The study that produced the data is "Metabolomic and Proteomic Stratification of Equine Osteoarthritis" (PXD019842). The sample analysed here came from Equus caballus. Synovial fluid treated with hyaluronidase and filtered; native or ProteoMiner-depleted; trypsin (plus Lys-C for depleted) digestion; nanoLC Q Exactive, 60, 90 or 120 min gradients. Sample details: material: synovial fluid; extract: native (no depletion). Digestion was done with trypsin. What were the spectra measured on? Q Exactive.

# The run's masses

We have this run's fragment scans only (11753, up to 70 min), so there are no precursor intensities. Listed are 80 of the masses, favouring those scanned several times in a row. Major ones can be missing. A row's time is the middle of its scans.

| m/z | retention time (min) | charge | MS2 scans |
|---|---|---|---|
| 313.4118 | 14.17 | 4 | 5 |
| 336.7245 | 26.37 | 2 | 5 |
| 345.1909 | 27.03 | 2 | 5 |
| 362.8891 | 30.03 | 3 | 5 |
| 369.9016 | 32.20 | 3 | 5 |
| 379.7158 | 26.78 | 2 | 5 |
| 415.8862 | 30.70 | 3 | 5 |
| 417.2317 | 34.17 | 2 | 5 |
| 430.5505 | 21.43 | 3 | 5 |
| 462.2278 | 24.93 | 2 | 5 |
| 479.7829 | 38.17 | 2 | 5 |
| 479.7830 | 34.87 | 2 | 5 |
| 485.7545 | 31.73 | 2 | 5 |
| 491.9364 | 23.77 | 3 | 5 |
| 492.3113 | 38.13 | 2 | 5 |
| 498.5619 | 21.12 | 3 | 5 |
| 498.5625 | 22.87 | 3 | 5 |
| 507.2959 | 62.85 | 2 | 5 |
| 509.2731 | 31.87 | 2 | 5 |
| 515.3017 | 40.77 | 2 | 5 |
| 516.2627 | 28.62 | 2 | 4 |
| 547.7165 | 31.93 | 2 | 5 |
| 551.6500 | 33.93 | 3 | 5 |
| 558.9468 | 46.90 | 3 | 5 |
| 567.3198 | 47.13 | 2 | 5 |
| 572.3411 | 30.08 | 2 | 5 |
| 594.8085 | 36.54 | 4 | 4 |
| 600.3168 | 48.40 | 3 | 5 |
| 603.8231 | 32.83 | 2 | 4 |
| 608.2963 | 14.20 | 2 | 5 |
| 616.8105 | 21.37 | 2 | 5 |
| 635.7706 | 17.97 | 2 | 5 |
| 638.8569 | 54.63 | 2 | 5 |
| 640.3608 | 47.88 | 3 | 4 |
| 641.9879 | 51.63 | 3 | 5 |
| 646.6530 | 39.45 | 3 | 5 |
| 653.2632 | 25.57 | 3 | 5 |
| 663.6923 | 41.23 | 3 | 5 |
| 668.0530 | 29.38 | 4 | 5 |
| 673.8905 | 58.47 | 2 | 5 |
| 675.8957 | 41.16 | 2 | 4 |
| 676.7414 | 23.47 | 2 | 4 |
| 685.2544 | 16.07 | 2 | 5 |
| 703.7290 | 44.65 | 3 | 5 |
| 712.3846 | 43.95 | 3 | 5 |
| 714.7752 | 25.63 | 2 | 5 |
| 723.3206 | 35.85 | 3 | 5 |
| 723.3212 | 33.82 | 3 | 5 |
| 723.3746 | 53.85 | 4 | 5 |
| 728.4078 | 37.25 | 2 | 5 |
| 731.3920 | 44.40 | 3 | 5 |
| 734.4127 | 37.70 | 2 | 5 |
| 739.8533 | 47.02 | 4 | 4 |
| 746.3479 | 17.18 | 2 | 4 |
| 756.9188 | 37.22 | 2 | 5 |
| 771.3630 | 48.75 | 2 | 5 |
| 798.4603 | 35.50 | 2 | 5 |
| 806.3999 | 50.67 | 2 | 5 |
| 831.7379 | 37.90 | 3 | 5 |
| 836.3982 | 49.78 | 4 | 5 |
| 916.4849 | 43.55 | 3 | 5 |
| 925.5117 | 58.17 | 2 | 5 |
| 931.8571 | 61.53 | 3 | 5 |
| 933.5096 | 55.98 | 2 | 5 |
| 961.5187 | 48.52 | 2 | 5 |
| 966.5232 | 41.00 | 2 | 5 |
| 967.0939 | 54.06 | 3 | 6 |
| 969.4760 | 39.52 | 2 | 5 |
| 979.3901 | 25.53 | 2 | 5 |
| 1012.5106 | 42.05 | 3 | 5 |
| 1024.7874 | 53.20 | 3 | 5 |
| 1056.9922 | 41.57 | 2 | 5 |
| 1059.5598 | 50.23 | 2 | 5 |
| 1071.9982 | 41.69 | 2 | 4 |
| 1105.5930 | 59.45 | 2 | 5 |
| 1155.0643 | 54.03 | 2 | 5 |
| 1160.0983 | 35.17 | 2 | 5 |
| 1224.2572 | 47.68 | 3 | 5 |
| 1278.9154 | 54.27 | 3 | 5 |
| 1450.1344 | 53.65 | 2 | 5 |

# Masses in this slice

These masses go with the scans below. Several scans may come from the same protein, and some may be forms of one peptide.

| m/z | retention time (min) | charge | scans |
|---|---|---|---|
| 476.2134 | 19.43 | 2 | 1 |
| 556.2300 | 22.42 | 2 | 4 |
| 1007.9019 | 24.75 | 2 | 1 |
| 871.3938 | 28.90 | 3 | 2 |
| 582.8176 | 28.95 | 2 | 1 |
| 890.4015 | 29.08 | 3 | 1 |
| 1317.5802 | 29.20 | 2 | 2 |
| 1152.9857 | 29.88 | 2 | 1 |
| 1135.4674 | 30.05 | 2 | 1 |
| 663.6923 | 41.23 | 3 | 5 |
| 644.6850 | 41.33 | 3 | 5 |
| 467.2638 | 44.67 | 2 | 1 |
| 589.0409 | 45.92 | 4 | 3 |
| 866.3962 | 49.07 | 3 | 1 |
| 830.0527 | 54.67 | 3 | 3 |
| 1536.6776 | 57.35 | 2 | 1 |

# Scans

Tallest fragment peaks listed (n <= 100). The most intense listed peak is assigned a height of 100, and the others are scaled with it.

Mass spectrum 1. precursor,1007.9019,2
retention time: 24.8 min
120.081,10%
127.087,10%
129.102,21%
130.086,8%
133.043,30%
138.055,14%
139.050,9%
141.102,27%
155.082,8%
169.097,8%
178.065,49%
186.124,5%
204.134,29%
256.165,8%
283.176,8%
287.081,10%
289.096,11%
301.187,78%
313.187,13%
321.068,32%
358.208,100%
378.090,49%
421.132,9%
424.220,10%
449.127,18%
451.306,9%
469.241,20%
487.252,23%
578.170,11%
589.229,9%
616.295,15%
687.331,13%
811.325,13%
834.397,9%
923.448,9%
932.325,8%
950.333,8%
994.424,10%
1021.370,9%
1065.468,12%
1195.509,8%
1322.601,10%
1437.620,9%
Peak assignments: nothing assigned
Match: none found

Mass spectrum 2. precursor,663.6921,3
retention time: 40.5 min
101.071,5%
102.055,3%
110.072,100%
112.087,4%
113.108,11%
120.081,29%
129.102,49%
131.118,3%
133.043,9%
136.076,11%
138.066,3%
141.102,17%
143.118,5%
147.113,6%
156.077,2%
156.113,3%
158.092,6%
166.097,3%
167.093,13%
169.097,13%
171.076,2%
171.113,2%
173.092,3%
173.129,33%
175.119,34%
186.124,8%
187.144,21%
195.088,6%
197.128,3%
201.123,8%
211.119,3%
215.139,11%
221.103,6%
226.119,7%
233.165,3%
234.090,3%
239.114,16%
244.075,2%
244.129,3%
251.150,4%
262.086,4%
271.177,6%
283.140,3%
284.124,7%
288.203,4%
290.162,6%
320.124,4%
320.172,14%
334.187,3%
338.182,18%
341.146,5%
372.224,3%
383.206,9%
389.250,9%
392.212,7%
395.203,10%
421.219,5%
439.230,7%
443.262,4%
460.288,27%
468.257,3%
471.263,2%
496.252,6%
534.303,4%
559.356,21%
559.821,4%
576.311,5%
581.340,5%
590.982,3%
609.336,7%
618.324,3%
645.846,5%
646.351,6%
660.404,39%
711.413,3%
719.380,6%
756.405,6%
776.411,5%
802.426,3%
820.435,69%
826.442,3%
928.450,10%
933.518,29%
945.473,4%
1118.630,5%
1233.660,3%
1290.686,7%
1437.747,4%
Peak assignments: 175.119 y1; 288.203 y2; 389.250 y3; 460.288 y4; 559.356 y5; 660.404 y6; 820.435 y7; 933.518 y8; 1118.630 y9; 559.821 y9²⁺; 1233.660 y10; 1290.686 y11; 645.846 y11²⁺; 1437.747 y12; 719.380 y12²⁺; 826.442 y14²⁺; 201.123 b2; 338.182 b3; 439.230 b4; 756.405 b7; 158.092 y1-NH3; 271.177 y2-NH3; 372.224 y3-NH3; 186.124 y3-H2O²⁺; 443.262 y4-NH3; 802.426 y7-H2O; 320.172 b3-H2O; 421.219 b4-H2O; 534.303 b5-H2O; 576.311 b10-H2O²⁺; 173.129 a2; 143.118 internal-VA-CO; 171.113 internal-VA; 173.092 internal-AT; 187.144 internal-TL-CO; 197.128 internal-TL-H2O; 211.119 internal-HT-CO; 215.139 internal-TL; 221.103 internal-HT-H2O; 234.090 internal-C(cam)T-CO; 239.114 internal-HT; 244.075 internal-C(cam)T-H2O; 251.150 internal-LH; 262.086 internal-C(cam)T; 320.124 internal-FGD; 110.072 imm(H); 112.087 imm(R-NH3); 120.081 imm(F); 133.043 imm(C(cam)); 646.351 y11²⁺ iso1
Match: SLHTLFGDK(cam)LC(cam)TVATLR
Match probability: 0.80
Also possible: SLHTLFGD(cam)KLC(cam)TVATLR - 0.05
These differ only in where the modification sits.

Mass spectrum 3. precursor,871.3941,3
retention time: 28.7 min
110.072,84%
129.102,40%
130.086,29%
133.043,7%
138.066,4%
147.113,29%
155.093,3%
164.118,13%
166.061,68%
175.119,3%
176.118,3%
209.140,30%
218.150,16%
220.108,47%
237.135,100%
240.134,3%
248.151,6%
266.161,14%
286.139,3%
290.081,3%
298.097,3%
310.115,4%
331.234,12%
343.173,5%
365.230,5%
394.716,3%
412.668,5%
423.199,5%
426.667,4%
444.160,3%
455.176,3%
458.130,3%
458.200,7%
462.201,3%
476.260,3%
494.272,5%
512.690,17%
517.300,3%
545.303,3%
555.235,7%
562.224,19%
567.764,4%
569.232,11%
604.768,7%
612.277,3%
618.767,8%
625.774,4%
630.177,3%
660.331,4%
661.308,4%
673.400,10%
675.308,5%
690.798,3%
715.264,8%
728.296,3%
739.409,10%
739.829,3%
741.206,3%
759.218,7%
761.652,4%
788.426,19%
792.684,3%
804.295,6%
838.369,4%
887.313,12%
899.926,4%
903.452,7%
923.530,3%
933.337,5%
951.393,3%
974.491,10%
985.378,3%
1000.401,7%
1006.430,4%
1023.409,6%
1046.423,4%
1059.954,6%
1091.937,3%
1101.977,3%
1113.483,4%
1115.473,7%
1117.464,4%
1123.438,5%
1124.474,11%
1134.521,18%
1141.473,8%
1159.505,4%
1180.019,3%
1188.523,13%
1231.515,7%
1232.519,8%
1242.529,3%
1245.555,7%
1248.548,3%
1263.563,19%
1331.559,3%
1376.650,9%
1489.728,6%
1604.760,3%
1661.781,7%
Peak assignments: 147.113 y1; 218.150 y2; 331.234 y3; 517.300 y5; 673.400 y6; 788.426 y7; 394.716 y7²⁺; 903.452 y8; 974.491 y9; 1134.521 y10; 567.764 y10²⁺; 1263.563 y11; 1376.650 y12; 1489.728 y13; 1604.760 y14; 1661.781 y15; 899.926 y16²⁺; 1059.954 y18²⁺; 1124.474 y19²⁺; 1188.523 y20²⁺; 792.684 y20³⁺; 838.369 y21³⁺; 237.135 b2; 365.230 b3; 494.272 b4; 951.393 b7; 1123.438 b9; 562.224 b9²⁺; 618.767 b10²⁺; 675.308 b11²⁺; 739.829 b12²⁺; 1141.473 b19²⁺; 129.102 y1-H2O; 130.086 y1-NH3; 1245.555 y11-H2O; 1115.473 y19-H2O²⁺; 1180.019 y20-NH3²⁺; 1248.548 y21-NH3²⁺; 476.260 b4-H2O; 209.140 a2; 266.161 internal-HK; 286.139 internal-GDL; 290.081 internal-EC(cam); 298.097 internal-C(cam)H; 310.115 internal-HGD; 343.173 internal-DRA; 423.199 internal-HGDL; 458.130 internal-C(cam)C(cam)H; 458.200 internal-ADDR; 555.235 internal-HKEC(cam); 110.072 imm(H); 133.043 imm(C(cam))
Match: VHKEC(cam)C(cam)HGDLLEC(cam)ADDRADLAK
Match probability: 0.99
Also possible: none in contention

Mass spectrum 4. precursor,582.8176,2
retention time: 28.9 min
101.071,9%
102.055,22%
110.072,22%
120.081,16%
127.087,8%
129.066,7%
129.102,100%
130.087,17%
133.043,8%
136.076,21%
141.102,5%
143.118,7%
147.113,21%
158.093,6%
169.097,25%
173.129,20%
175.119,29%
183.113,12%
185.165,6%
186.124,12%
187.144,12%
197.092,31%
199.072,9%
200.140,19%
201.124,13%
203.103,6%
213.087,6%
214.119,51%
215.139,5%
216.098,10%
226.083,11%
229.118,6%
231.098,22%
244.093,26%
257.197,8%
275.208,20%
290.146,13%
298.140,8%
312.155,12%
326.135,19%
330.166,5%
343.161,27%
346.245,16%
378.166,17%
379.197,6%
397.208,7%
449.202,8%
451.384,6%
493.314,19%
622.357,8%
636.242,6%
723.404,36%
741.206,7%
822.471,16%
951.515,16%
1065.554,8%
Peak assignments: 147.113 y1; 275.208 y2; 346.245 y3; 493.314 y4; 622.357 y5; 723.404 y6; 822.471 y7; 951.515 y8; 1065.554 y9; 214.119 b2; 343.161 b3; 129.102 y1-H2O; 130.087 y1-NH3; 257.197 y2-H2O; 197.092 b2-NH3; 326.135 b3-NH3; 186.124 a2; 312.155 internal-EVT-H2O; 330.166 internal-EVT; 378.166 internal-TEF; 449.202 internal-TEFA; 102.055 imm(E); 120.081 imm(F)
Match: VNEVTEFAKK
Match probability: 0.99
Also possible: none in contention

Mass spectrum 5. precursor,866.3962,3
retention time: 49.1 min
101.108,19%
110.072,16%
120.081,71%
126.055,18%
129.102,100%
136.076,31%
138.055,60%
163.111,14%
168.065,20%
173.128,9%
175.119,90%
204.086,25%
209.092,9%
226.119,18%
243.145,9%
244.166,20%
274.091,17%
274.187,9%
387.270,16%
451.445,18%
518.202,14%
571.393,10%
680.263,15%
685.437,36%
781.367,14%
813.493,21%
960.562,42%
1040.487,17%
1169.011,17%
Peak assignments: 175.119 y1; 274.187 y2; 387.270 y3; 571.393 y5; 685.437 y6; 813.493 y7; 960.562 y8; 781.367 y13²⁺; 1040.487 y17²⁺; 243.145 b2; 518.202 b4; 680.263 b11²⁺; 1169.011 y19-H2O²⁺; 226.119 b2-NH3; 101.108 a1; 120.081 imm(F); 136.076 imm(Y)
Match: KNC(cam)DLFEEVGEYDFQNALIVR + a calcium ion in place of two protons (+37.947 Da) (site open)
Match probability: 0.90
Also possible: none in contention

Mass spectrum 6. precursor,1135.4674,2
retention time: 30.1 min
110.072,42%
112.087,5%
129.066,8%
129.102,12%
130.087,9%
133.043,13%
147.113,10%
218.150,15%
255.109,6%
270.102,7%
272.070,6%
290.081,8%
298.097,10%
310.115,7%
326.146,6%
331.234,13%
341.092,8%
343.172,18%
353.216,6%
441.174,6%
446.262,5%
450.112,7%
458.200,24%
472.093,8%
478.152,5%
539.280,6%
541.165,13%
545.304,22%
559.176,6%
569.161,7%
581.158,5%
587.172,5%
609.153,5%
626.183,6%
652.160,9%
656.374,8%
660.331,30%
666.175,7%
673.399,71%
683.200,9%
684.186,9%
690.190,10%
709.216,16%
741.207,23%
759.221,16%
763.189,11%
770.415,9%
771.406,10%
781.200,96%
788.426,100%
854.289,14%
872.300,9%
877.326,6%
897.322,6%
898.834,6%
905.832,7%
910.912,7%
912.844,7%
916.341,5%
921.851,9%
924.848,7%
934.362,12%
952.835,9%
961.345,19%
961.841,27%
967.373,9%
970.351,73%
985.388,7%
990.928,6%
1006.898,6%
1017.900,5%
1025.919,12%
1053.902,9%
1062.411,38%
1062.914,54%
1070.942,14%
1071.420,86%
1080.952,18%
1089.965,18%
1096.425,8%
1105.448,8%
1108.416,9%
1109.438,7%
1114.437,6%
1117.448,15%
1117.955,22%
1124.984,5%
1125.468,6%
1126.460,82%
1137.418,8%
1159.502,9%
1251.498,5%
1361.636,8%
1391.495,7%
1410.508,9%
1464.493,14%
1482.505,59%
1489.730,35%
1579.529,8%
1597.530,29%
Peak assignments: nothing assigned
Match: unassigned

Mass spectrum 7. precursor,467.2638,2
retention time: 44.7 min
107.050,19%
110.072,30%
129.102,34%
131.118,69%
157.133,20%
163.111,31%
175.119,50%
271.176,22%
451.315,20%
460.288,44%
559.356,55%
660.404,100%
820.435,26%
Peak assignments: 175.119 y1; 460.288 y4; 559.356 y5; 660.404 y6; 820.435 y7; 271.176 y2-NH3
Match: LC(cam)TVATLR
Match probability: 0.99
Also possible: none in contention

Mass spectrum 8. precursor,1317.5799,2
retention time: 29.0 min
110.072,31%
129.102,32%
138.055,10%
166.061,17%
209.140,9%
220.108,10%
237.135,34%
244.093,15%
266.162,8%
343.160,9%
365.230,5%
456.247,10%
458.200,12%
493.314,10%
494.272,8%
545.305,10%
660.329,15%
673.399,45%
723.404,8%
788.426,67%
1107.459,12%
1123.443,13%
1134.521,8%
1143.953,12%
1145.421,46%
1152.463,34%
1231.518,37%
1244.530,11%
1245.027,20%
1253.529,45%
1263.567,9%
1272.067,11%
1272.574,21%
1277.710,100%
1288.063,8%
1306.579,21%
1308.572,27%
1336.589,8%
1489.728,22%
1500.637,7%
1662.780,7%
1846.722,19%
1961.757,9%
Peak assignments: 673.399 y6; 788.426 y7; 1134.521 y10; 1263.567 y11; 1489.728 y13; 237.135 b2; 365.230 b3; 494.272 b4; 1145.421 b9; 1500.637 b12; 1846.722 b15; 1961.757 b16; 1152.463 b19²⁺; 1244.530 b21²⁺; 129.102 y1-H2O; 1143.953 b19-NH3²⁺; 209.140 a2; 1308.572 parent-H2O²⁺; 266.162 internal-HK; 458.200 internal-ADDR; 110.072 imm(H); 1245.027 b21²⁺ iso1
Match: VHKEC(cam)C(cam)HGDLLEC(cam)ADDRADLAK and a sodium ion in place of a proton (+21.982 Da), position not fixed by the fragments
Match probability: 0.40
Also possible: anything else - 0.60

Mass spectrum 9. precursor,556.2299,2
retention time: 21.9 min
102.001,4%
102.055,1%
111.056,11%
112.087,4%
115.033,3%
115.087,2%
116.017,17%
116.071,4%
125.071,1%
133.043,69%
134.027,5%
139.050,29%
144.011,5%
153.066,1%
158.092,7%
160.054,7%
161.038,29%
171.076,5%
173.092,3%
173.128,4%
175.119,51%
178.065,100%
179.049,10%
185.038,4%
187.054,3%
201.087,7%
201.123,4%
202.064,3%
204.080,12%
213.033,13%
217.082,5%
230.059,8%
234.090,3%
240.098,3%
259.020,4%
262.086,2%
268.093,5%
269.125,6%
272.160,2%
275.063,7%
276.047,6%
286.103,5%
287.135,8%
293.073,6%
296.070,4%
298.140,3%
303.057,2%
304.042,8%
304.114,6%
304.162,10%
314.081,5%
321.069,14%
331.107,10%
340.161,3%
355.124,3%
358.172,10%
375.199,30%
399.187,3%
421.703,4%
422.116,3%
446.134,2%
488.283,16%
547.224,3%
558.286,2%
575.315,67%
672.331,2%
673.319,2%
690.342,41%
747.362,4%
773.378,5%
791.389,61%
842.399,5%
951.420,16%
Peak assignments: 175.119 y1; 304.162 y2; 375.199 y3; 488.283 y4; 575.315 y5; 690.342 y6; 791.389 y7; 951.420 y8; 321.069 b2; 422.116 b3; 158.092 y1-NH3; 287.135 y2-NH3; 358.172 y3-NH3; 558.286 y5-NH3; 672.331 y6-H2O; 673.319 y6-NH3; 773.378 y7-H2O; 303.057 b2-H2O; 133.043 a1; 293.073 a2; 547.224 parent-H2O²⁺; 173.092 internal-AE-CO; 173.128 internal-SL-CO; 201.087 internal-AE; 201.123 internal-SL; 217.082 internal-TD; 234.090 internal-C(cam)T-CO; 262.086 internal-C(cam)T; 272.160 internal-SLA; 286.103 internal-TDS-H2O; 304.114 internal-TDS; 102.055 imm(E); 112.087 imm(R-NH3)
Match: C(cam)C(cam)TDSLAER
Match probability: 0.99
Also possible: none in contention

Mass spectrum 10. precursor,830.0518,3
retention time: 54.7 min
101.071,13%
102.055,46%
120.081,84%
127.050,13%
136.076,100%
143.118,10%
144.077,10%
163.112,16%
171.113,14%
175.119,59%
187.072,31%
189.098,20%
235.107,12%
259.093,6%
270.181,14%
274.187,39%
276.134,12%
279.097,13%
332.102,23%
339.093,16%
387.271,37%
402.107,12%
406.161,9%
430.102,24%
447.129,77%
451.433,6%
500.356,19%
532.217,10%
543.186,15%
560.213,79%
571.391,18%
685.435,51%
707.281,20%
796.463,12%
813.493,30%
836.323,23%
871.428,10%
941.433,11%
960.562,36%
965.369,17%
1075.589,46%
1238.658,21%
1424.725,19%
Compared with scan 5, this peptide measures about 109.03 Da lighter. Shared peaks include that scan's y1, y2, y3, y5, y6, y7 and y8.
Peak assignments: 175.119 y1; 274.187 y2; 387.271 y3; 500.356 y4; 571.391 y5; 685.435 y6; 813.493 y7; 960.562 y8; 1075.589 y9; 1238.658 y10; 1424.725 y12; 332.102 b2; 447.129 b3; 560.213 b4; 707.281 b5; 836.323 b6; 965.369 b7; 796.463 y7-NH3; 430.102 b3-NH3; 543.186 b4-NH3; 144.077 a1; 532.217 a4; 187.072 internal-GE; 259.093 internal-EE; 276.134 internal-FQ; 279.097 internal-YD; 406.161 internal-FEE; 101.071 imm(Q); 102.055 imm(E); 120.081 imm(F); 136.076 imm(Y)
Match: (cam)-NC(cam)DLFEEVGEYDFQNALIVR
Match probability: 0.85
Also possible: anything else - 0.15

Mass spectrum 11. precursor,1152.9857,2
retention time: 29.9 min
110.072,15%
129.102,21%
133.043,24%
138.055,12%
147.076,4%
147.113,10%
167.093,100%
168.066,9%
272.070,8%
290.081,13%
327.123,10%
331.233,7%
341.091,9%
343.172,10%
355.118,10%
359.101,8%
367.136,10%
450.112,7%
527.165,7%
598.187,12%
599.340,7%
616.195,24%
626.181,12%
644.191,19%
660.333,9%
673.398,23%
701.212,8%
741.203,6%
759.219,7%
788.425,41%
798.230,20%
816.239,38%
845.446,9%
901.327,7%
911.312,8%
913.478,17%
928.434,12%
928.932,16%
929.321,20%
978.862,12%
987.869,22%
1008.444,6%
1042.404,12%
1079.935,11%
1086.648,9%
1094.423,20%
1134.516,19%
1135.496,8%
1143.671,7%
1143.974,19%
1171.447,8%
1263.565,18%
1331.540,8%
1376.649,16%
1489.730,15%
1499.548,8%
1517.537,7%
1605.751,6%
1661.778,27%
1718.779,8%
Compared with scan 3, the neutral mass is about 307.20 Da lighter. The peaks in common include scan 3's y3, y6, y7, y10, y11, y12, y13 and y15. Moved by the same mass, divided by the ion's charge: scan 3's b7 to 644.191 (b4 here), b9 to 816.239 (b6 here), b19²⁺ to 987.869 (b16²⁺ here).
Peak assignments: 147.113 y1; 331.233 y3; 673.398 y6; 788.425 y7; 1134.516 y10; 1263.565 y11; 1376.649 y12; 1489.730 y13; 1661.778 y15; 928.434 y16²⁺; 1008.444 y17²⁺; 290.081 b2; 450.112 b3; 644.191 b4; 701.212 b5; 816.239 b6; 929.321 b7; 1042.404 b8; 1171.447 b9; 1517.537 b12; 987.869 b16²⁺; 1079.935 b18²⁺; 129.102 y1-H2O; 272.070 b2-H2O; 626.181 b4-H2O; 798.230 b6-H2O; 911.312 b7-H2O; 1499.548 b12-H2O; 978.862 b16-H2O²⁺; 616.195 a4; 901.327 a7; 1143.974 parent-H2O²⁺; 327.123 internal-C(cam)H(cam)-CO; 343.172 internal-DRA; 355.118 internal-C(cam)H(cam); 367.136 internal-H(cam)GD; 527.165 internal-C(cam)H(cam)GD; 110.072 imm(H); 133.043 imm(C(cam)); 928.932 y16²⁺ iso1
Match: EC(cam)C(cam)H(cam)GDLLEC(cam)ADDRADLAK
Match probability: 0.75
Also possible: anything else - 0.25

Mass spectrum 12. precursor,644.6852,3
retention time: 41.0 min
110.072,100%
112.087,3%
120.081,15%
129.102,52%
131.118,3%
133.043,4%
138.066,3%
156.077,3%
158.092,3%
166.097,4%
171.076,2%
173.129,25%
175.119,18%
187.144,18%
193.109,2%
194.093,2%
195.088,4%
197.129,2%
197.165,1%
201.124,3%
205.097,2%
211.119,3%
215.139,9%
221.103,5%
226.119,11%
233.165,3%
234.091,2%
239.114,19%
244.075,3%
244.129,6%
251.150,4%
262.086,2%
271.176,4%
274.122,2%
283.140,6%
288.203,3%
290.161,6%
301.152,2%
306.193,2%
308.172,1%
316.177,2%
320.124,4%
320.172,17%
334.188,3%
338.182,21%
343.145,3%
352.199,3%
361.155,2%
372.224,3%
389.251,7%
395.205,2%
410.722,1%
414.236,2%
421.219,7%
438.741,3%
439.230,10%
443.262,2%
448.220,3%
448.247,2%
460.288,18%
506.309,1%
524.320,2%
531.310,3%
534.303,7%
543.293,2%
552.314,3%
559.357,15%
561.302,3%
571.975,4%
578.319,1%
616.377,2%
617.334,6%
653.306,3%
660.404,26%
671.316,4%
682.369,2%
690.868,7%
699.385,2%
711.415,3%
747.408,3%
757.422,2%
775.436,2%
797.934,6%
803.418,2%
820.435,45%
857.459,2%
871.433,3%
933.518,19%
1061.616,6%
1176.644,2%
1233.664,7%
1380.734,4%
Against scan 7, the neutral mass is about 998.52 Da heavier. The peaks in common include scan 7's y1, y4, y5, y6 and y7.
Peak assignments: 175.119 y1; 288.203 y2; 389.251 y3; 460.288 y4; 559.357 y5; 660.404 y6; 820.435 y7; 410.722 y7²⁺; 933.518 y8; 1061.616 y9; 531.310 y9²⁺; 1176.644 y10; 1233.664 y11; 617.334 y11²⁺; 1380.734 y12; 690.868 y12²⁺; 747.408 y13²⁺; 797.934 y14²⁺; 201.124 b2; 338.182 b3; 439.230 b4; 552.314 b5; 699.385 b6; 871.433 b8; 158.092 y1-NH3; 271.176 y2-NH3; 372.224 y3-NH3; 443.262 y4-NH3; 857.459 y15-H2O²⁺; 320.172 b3-H2O; 421.219 b4-H2O; 534.303 b5-H2O; 173.129 a2; 524.320 a5; 187.144 internal-TL-CO; 197.129 internal-TL-H2O; 205.097 internal-FG; 211.119 internal-HT-CO; 215.139 internal-TL; 221.103 internal-HT-H2O; 234.091 internal-C(cam)T-CO; 239.114 internal-HT; 244.075 internal-C(cam)T-H2O; 244.129 internal-DK; 251.150 internal-LH; 262.086 internal-C(cam)T; 274.122 internal-LC(cam); 301.152 internal-GDK; 320.124 internal-FGD; 334.188 internal-LHT-H2O; 343.145 internal-C(cam)TV-H2O; 352.199 internal-LHT; 361.155 internal-C(cam)TV; 414.236 internal-GDKL; 448.220 internal-FGDK; 110.072 imm(H); 112.087 imm(R-NH3); 120.081 imm(F); 133.043 imm(C(cam))
Match: SLHTLFGDKLC(cam)TVATLR
Match probability: 0.99
Also possible: none in contention

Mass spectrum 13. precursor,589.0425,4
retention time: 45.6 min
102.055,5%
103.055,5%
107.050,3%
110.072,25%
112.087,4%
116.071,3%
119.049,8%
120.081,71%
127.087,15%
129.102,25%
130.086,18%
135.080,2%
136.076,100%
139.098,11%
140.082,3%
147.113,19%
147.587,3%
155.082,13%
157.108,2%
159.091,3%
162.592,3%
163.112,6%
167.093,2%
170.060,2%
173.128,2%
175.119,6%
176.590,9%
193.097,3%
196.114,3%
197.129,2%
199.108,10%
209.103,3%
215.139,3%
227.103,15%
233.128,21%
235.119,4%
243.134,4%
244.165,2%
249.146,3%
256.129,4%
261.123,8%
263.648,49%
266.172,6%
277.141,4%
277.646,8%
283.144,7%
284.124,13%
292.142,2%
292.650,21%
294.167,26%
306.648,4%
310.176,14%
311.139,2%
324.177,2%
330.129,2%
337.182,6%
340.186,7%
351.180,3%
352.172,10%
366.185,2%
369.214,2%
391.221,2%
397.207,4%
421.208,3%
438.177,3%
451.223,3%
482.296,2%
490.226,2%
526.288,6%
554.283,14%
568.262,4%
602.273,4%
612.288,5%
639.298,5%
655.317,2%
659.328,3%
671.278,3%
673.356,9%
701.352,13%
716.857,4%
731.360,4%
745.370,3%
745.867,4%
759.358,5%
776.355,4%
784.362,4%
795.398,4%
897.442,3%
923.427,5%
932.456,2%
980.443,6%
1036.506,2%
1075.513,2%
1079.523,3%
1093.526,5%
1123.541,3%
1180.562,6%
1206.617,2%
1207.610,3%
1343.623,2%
Peak assignments: 147.113 y1; 310.176 y2; 568.262 y4; 639.298 y5; 776.355 y6; 923.427 y7; 1036.506 y8; 716.857 y11²⁺; 745.370 y12²⁺; 294.167 b2; 147.587 b2²⁺; 391.221 b3; 196.114 b3²⁺; 554.283 b4; 277.646 b4²⁺; 701.352 b5; 351.180 b5²⁺; 659.328 b10²⁺; 129.102 y1-H2O; 130.086 y1-NH3; 421.208 y3-H2O; 277.141 b2-NH3; 266.172 a2; 526.288 a4; 673.356 a5; 127.087 internal-GP-CO; 155.082 internal-GP; 209.103 internal-HA; 233.128 internal-PY-CO; 235.119 internal-HP; 256.129 internal-PE(cam)-CO; 261.123 internal-PY; 283.144 internal-YF-CO; 284.124 internal-PE(cam); 311.139 internal-YF; 330.129 internal-AEE; 397.207 internal-PE(cam)L; 102.055 imm(E); 110.072 imm(H); 112.087 imm(R-NH3); 120.081 imm(F); 136.076 imm(Y); 745.867 y12²⁺ iso1
Match: RHPYFYGPE(cam)LLFHAEEYK
Match probability: 0.45
Also possible: RHPYFYGPELLFH(cam)AEEYK - 0.10; anything else - 0.45
These differ only in where the modification sits.

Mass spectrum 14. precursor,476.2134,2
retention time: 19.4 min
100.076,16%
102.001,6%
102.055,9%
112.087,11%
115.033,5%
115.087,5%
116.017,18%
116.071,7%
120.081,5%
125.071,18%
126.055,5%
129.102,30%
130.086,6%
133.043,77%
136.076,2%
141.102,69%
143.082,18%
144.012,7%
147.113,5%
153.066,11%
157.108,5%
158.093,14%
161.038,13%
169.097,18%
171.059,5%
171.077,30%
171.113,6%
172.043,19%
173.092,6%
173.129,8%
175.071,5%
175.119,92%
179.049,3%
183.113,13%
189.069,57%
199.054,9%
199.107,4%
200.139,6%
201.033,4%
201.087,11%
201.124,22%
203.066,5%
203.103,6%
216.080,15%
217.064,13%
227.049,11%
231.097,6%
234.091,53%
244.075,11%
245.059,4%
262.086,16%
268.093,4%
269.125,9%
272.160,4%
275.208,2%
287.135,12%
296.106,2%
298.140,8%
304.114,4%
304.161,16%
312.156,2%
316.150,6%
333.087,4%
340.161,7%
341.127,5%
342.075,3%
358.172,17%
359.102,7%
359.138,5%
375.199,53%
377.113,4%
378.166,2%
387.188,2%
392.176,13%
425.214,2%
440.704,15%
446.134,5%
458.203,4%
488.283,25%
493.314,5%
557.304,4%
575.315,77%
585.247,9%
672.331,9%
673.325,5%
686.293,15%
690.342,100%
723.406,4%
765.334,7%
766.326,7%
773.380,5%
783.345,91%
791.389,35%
Compared with scan 9, the neutral mass is about 160.03 Da lighter. Shared peaks include that scan's y1, y2, y3, y4, y5, y6 and y7. Shifted by that mass: scan 9's b3 to 262.086 (b2 here).
Peak assignments: 175.119 y1; 304.161 y2; 375.199 y3; 488.283 y4; 575.315 y5; 690.342 y6; 791.389 y7; 262.086 b2; 377.113 b3; 157.108 y1-H2O; 158.093 y1-NH3; 287.135 y2-NH3; 358.172 y3-NH3; 557.304 y5-H2O; 672.331 y6-H2O; 773.380 y7-H2O; 244.075 b2-H2O; 359.102 b3-H2O; 446.134 b4-H2O; 133.043 a1; 234.091 a2; 173.092 internal-AE-CO; 173.129 internal-SL-CO; 175.071 internal-DS-CO; 183.113 internal-SL-H2O; 201.087 internal-AE; 201.124 internal-SL; 203.066 internal-DS; 272.160 internal-SLA; 298.140 internal-DSL-H2O; 304.114 internal-TDS; 316.150 internal-DSL; 387.188 internal-DSLA; 102.055 imm(E); 112.087 imm(R-NH3)
Match: C(cam)TDSLAER
Match probability: 0.99
Also possible: none in contention

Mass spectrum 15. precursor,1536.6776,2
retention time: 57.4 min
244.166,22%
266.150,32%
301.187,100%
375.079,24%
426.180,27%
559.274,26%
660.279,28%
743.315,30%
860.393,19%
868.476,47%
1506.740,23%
Peak assignments: 244.166 y2; 559.274 y4; 868.476 y7; 1506.740 y12; 266.150 internal-PPA; 426.180 internal-PPAC(cam); 660.279 internal-PPAC(cam)YA
Match: C(cam)C(cam)AEADPPAC(cam)YATVFDQFTPLVE(cam)EPK
Match probability: 0.15
Also possible: C(cam)C(cam)AEADPPAC(cam)YATVFDQFTPLVEE(cam)PK - 0.15; C(cam)C(cam)AEADPPAC(cam)YATVFDQFTPLVEEPK(cam) - 0.10; anything else - 0.60
These differ only in where the modification sits.

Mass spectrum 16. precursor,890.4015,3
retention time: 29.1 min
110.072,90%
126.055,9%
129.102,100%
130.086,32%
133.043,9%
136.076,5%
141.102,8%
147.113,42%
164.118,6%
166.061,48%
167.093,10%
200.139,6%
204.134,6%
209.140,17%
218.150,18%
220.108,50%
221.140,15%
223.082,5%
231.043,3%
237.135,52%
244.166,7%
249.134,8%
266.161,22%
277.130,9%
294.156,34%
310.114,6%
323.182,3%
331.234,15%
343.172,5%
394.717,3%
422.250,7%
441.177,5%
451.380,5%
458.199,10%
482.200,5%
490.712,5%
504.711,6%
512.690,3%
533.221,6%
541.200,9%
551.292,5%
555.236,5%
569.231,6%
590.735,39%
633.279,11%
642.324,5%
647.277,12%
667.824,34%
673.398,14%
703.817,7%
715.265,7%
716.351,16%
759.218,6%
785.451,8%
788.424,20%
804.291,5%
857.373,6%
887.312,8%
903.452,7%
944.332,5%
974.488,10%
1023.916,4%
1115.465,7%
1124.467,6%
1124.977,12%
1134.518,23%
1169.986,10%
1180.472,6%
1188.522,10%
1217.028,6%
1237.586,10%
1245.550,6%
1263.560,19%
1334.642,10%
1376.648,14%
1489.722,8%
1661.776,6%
Peak assignments: 147.113 y1; 218.150 y2; 331.234 y3; 673.398 y6; 788.424 y7; 394.717 y7²⁺; 903.452 y8; 974.488 y9; 1134.518 y10; 1263.560 y11; 1376.648 y12; 1489.722 y13; 1661.776 y15; 1124.467 y19²⁺; 1188.522 y20²⁺; 294.156 b2; 422.250 b3; 551.292 b4; 504.711 b7²⁺; 533.221 b8²⁺; 1180.472 b9; 590.735 b9²⁺; 647.277 b10²⁺; 703.817 b11²⁺; 1169.986 b19²⁺; 130.086 y1-NH3; 200.139 y2-H2O; 1245.550 y11-H2O; 1115.465 y19-H2O²⁺; 129.102 a1; 266.161 a2; 310.114 internal-HGD; 343.172 internal-DRA; 458.199 internal-ADDR; 555.236 internal-HKEC(cam); 110.072 imm(H); 133.043 imm(C(cam)); 1124.977 y19²⁺ iso1
Match: (cam)-VHKEC(cam)C(cam)HGDLLEC(cam)ADDRADLAK
Match probability: 0.45
Also possible: VH(cam)KEC(cam)C(cam)HGDLLEC(cam)ADDRADLAK - 0.20; VHK(cam)EC(cam)C(cam)HGDLLEC(cam)ADDRADLAK - 0.10; anything else - 0.25
These differ only in where the modification sits.

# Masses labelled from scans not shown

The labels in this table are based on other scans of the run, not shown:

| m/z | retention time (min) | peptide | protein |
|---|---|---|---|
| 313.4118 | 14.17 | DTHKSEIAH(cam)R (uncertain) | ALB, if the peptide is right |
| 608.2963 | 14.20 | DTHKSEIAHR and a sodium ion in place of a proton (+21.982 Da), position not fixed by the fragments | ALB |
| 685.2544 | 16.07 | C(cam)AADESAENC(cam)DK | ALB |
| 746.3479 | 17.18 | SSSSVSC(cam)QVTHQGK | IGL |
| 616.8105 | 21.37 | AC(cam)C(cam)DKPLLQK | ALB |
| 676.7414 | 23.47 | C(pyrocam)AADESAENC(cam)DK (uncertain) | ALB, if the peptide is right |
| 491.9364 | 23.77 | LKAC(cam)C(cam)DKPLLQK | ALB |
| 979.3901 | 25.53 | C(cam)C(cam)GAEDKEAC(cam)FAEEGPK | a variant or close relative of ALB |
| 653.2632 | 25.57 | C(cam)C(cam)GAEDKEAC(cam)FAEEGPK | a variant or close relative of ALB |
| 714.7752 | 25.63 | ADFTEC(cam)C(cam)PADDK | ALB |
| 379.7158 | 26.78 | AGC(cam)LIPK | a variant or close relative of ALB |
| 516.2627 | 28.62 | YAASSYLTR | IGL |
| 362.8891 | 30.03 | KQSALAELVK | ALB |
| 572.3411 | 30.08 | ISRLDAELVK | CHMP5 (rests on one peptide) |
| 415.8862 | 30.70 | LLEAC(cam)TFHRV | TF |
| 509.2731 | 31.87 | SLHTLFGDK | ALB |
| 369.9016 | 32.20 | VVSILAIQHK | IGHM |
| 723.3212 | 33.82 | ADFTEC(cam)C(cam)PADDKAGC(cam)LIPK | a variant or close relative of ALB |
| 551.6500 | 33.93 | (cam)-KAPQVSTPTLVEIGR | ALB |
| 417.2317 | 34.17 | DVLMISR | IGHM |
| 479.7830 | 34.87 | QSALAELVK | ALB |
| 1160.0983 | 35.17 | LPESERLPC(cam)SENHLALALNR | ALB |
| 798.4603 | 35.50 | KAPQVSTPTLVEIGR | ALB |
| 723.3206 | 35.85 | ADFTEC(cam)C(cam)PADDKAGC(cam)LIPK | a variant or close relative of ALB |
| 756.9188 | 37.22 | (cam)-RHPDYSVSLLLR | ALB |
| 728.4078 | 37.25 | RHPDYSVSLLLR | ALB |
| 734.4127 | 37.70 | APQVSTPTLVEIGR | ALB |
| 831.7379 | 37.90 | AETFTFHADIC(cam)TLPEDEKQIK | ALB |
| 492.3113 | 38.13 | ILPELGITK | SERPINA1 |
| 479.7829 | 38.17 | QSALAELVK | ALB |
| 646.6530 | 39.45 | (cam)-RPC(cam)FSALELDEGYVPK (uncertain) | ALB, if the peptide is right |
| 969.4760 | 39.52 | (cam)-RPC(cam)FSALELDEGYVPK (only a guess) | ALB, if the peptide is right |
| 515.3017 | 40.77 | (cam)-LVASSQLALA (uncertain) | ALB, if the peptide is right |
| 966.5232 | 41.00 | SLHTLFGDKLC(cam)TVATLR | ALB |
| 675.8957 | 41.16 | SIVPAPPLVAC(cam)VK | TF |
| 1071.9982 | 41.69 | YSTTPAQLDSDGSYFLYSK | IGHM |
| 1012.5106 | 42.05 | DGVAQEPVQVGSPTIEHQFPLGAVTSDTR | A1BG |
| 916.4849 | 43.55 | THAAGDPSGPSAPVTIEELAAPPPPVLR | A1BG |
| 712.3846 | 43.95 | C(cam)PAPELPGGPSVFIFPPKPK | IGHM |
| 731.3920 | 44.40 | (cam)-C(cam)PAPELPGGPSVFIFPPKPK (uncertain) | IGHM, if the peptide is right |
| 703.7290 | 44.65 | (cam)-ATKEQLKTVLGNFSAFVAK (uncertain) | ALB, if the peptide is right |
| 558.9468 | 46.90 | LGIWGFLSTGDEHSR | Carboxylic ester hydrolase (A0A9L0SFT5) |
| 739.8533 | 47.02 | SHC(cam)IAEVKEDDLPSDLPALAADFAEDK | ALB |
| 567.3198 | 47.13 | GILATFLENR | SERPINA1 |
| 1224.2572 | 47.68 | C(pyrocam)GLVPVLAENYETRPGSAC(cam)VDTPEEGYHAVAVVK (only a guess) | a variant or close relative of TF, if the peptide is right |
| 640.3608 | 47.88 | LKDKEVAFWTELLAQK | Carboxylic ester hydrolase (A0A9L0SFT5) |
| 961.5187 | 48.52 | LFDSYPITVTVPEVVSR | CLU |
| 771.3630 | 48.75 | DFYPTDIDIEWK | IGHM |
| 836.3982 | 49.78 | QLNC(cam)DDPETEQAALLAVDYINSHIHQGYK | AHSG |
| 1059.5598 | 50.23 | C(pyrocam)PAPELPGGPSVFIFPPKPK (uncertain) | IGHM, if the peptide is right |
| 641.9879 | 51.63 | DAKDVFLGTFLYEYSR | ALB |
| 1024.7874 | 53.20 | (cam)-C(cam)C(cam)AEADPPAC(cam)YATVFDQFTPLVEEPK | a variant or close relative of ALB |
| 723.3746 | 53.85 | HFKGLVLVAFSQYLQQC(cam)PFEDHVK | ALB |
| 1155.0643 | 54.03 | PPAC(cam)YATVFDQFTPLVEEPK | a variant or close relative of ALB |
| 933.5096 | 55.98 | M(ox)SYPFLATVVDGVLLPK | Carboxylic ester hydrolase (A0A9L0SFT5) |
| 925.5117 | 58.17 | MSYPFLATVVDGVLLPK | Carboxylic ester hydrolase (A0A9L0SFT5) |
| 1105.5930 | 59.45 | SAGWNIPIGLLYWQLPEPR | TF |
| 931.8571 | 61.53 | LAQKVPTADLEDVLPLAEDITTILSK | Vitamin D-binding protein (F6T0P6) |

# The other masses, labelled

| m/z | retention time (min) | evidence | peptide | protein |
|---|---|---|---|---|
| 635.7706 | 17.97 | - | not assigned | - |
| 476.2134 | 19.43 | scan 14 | C(cam)TDSLAER | ALB |
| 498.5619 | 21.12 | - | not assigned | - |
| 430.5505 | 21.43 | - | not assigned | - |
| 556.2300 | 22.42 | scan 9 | C(cam)C(cam)TDSLAER | ALB |
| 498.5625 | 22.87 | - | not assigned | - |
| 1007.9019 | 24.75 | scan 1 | not assigned | - |
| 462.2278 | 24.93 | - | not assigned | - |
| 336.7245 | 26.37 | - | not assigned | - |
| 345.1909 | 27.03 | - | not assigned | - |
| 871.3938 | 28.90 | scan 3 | VHKEC(cam)C(cam)HGDLLEC(cam)ADDRADLAK | ALB |
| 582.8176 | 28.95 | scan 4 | VNEVTEFAKK | ALB |
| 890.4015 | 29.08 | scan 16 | (cam)-VHKEC(cam)C(cam)HGDLLEC(cam)ADDRADLAK (only a guess) | ALB, if the peptide is right |
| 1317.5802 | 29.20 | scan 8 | VHKEC(cam)C(cam)HGDLLEC(cam)ADDRADLAK + a sodium ion in place of a proton (+21.982 Da) (site open) (only a guess) | ALB, if the peptide is right |
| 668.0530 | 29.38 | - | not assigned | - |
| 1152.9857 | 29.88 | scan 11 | EC(cam)C(cam)H(cam)GDLLEC(cam)ADDRADLAK (uncertain) | ALB, if the peptide is right |
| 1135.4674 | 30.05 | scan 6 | not assigned | - |
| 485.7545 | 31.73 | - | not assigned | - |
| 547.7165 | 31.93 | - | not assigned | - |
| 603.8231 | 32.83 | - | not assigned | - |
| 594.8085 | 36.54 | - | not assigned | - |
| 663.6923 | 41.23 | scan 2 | SLHTLFGDK(cam)LC(cam)TVATLR (site uncertain) | ALB |
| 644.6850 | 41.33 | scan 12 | SLHTLFGDKLC(cam)TVATLR | ALB |
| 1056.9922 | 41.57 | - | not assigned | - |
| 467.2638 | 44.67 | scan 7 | LC(cam)TVATLR | ALB |
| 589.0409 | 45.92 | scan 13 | RHPYFYGPE(cam)LLFHAEEYK (only a guess) | ALB, if the peptide is right |
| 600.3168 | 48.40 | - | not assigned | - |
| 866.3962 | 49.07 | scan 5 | KNC(cam)DLFEEVGEYDFQNALIVR plus a calcium ion in place of two protons (+37.947 Da), site not determined | ALB |
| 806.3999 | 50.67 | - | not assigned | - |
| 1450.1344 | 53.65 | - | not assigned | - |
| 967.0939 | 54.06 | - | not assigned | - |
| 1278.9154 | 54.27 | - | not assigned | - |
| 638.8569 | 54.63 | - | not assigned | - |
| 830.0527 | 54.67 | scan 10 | (cam)-NC(cam)DLFEEVGEYDFQNALIVR | ALB |
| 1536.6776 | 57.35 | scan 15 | C(cam)C(cam)AEADPPAC(cam)YATVFDQFTPLVE(cam)EPK (only a guess) | a variant or close relative of ALB, if the peptide is right |
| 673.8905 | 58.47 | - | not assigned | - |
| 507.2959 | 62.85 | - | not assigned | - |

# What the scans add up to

- Scans 2, 3, 4, 5, 7, 9, 10, 12 and 14: 8 peptides of Albumin (ALB, P35747). These scans cover residues 67-76, 89-105, 264-285, 413-433 and 499-507 of its 607 residues. Scans 8, 11, 13, 15 and 16 may belong here too.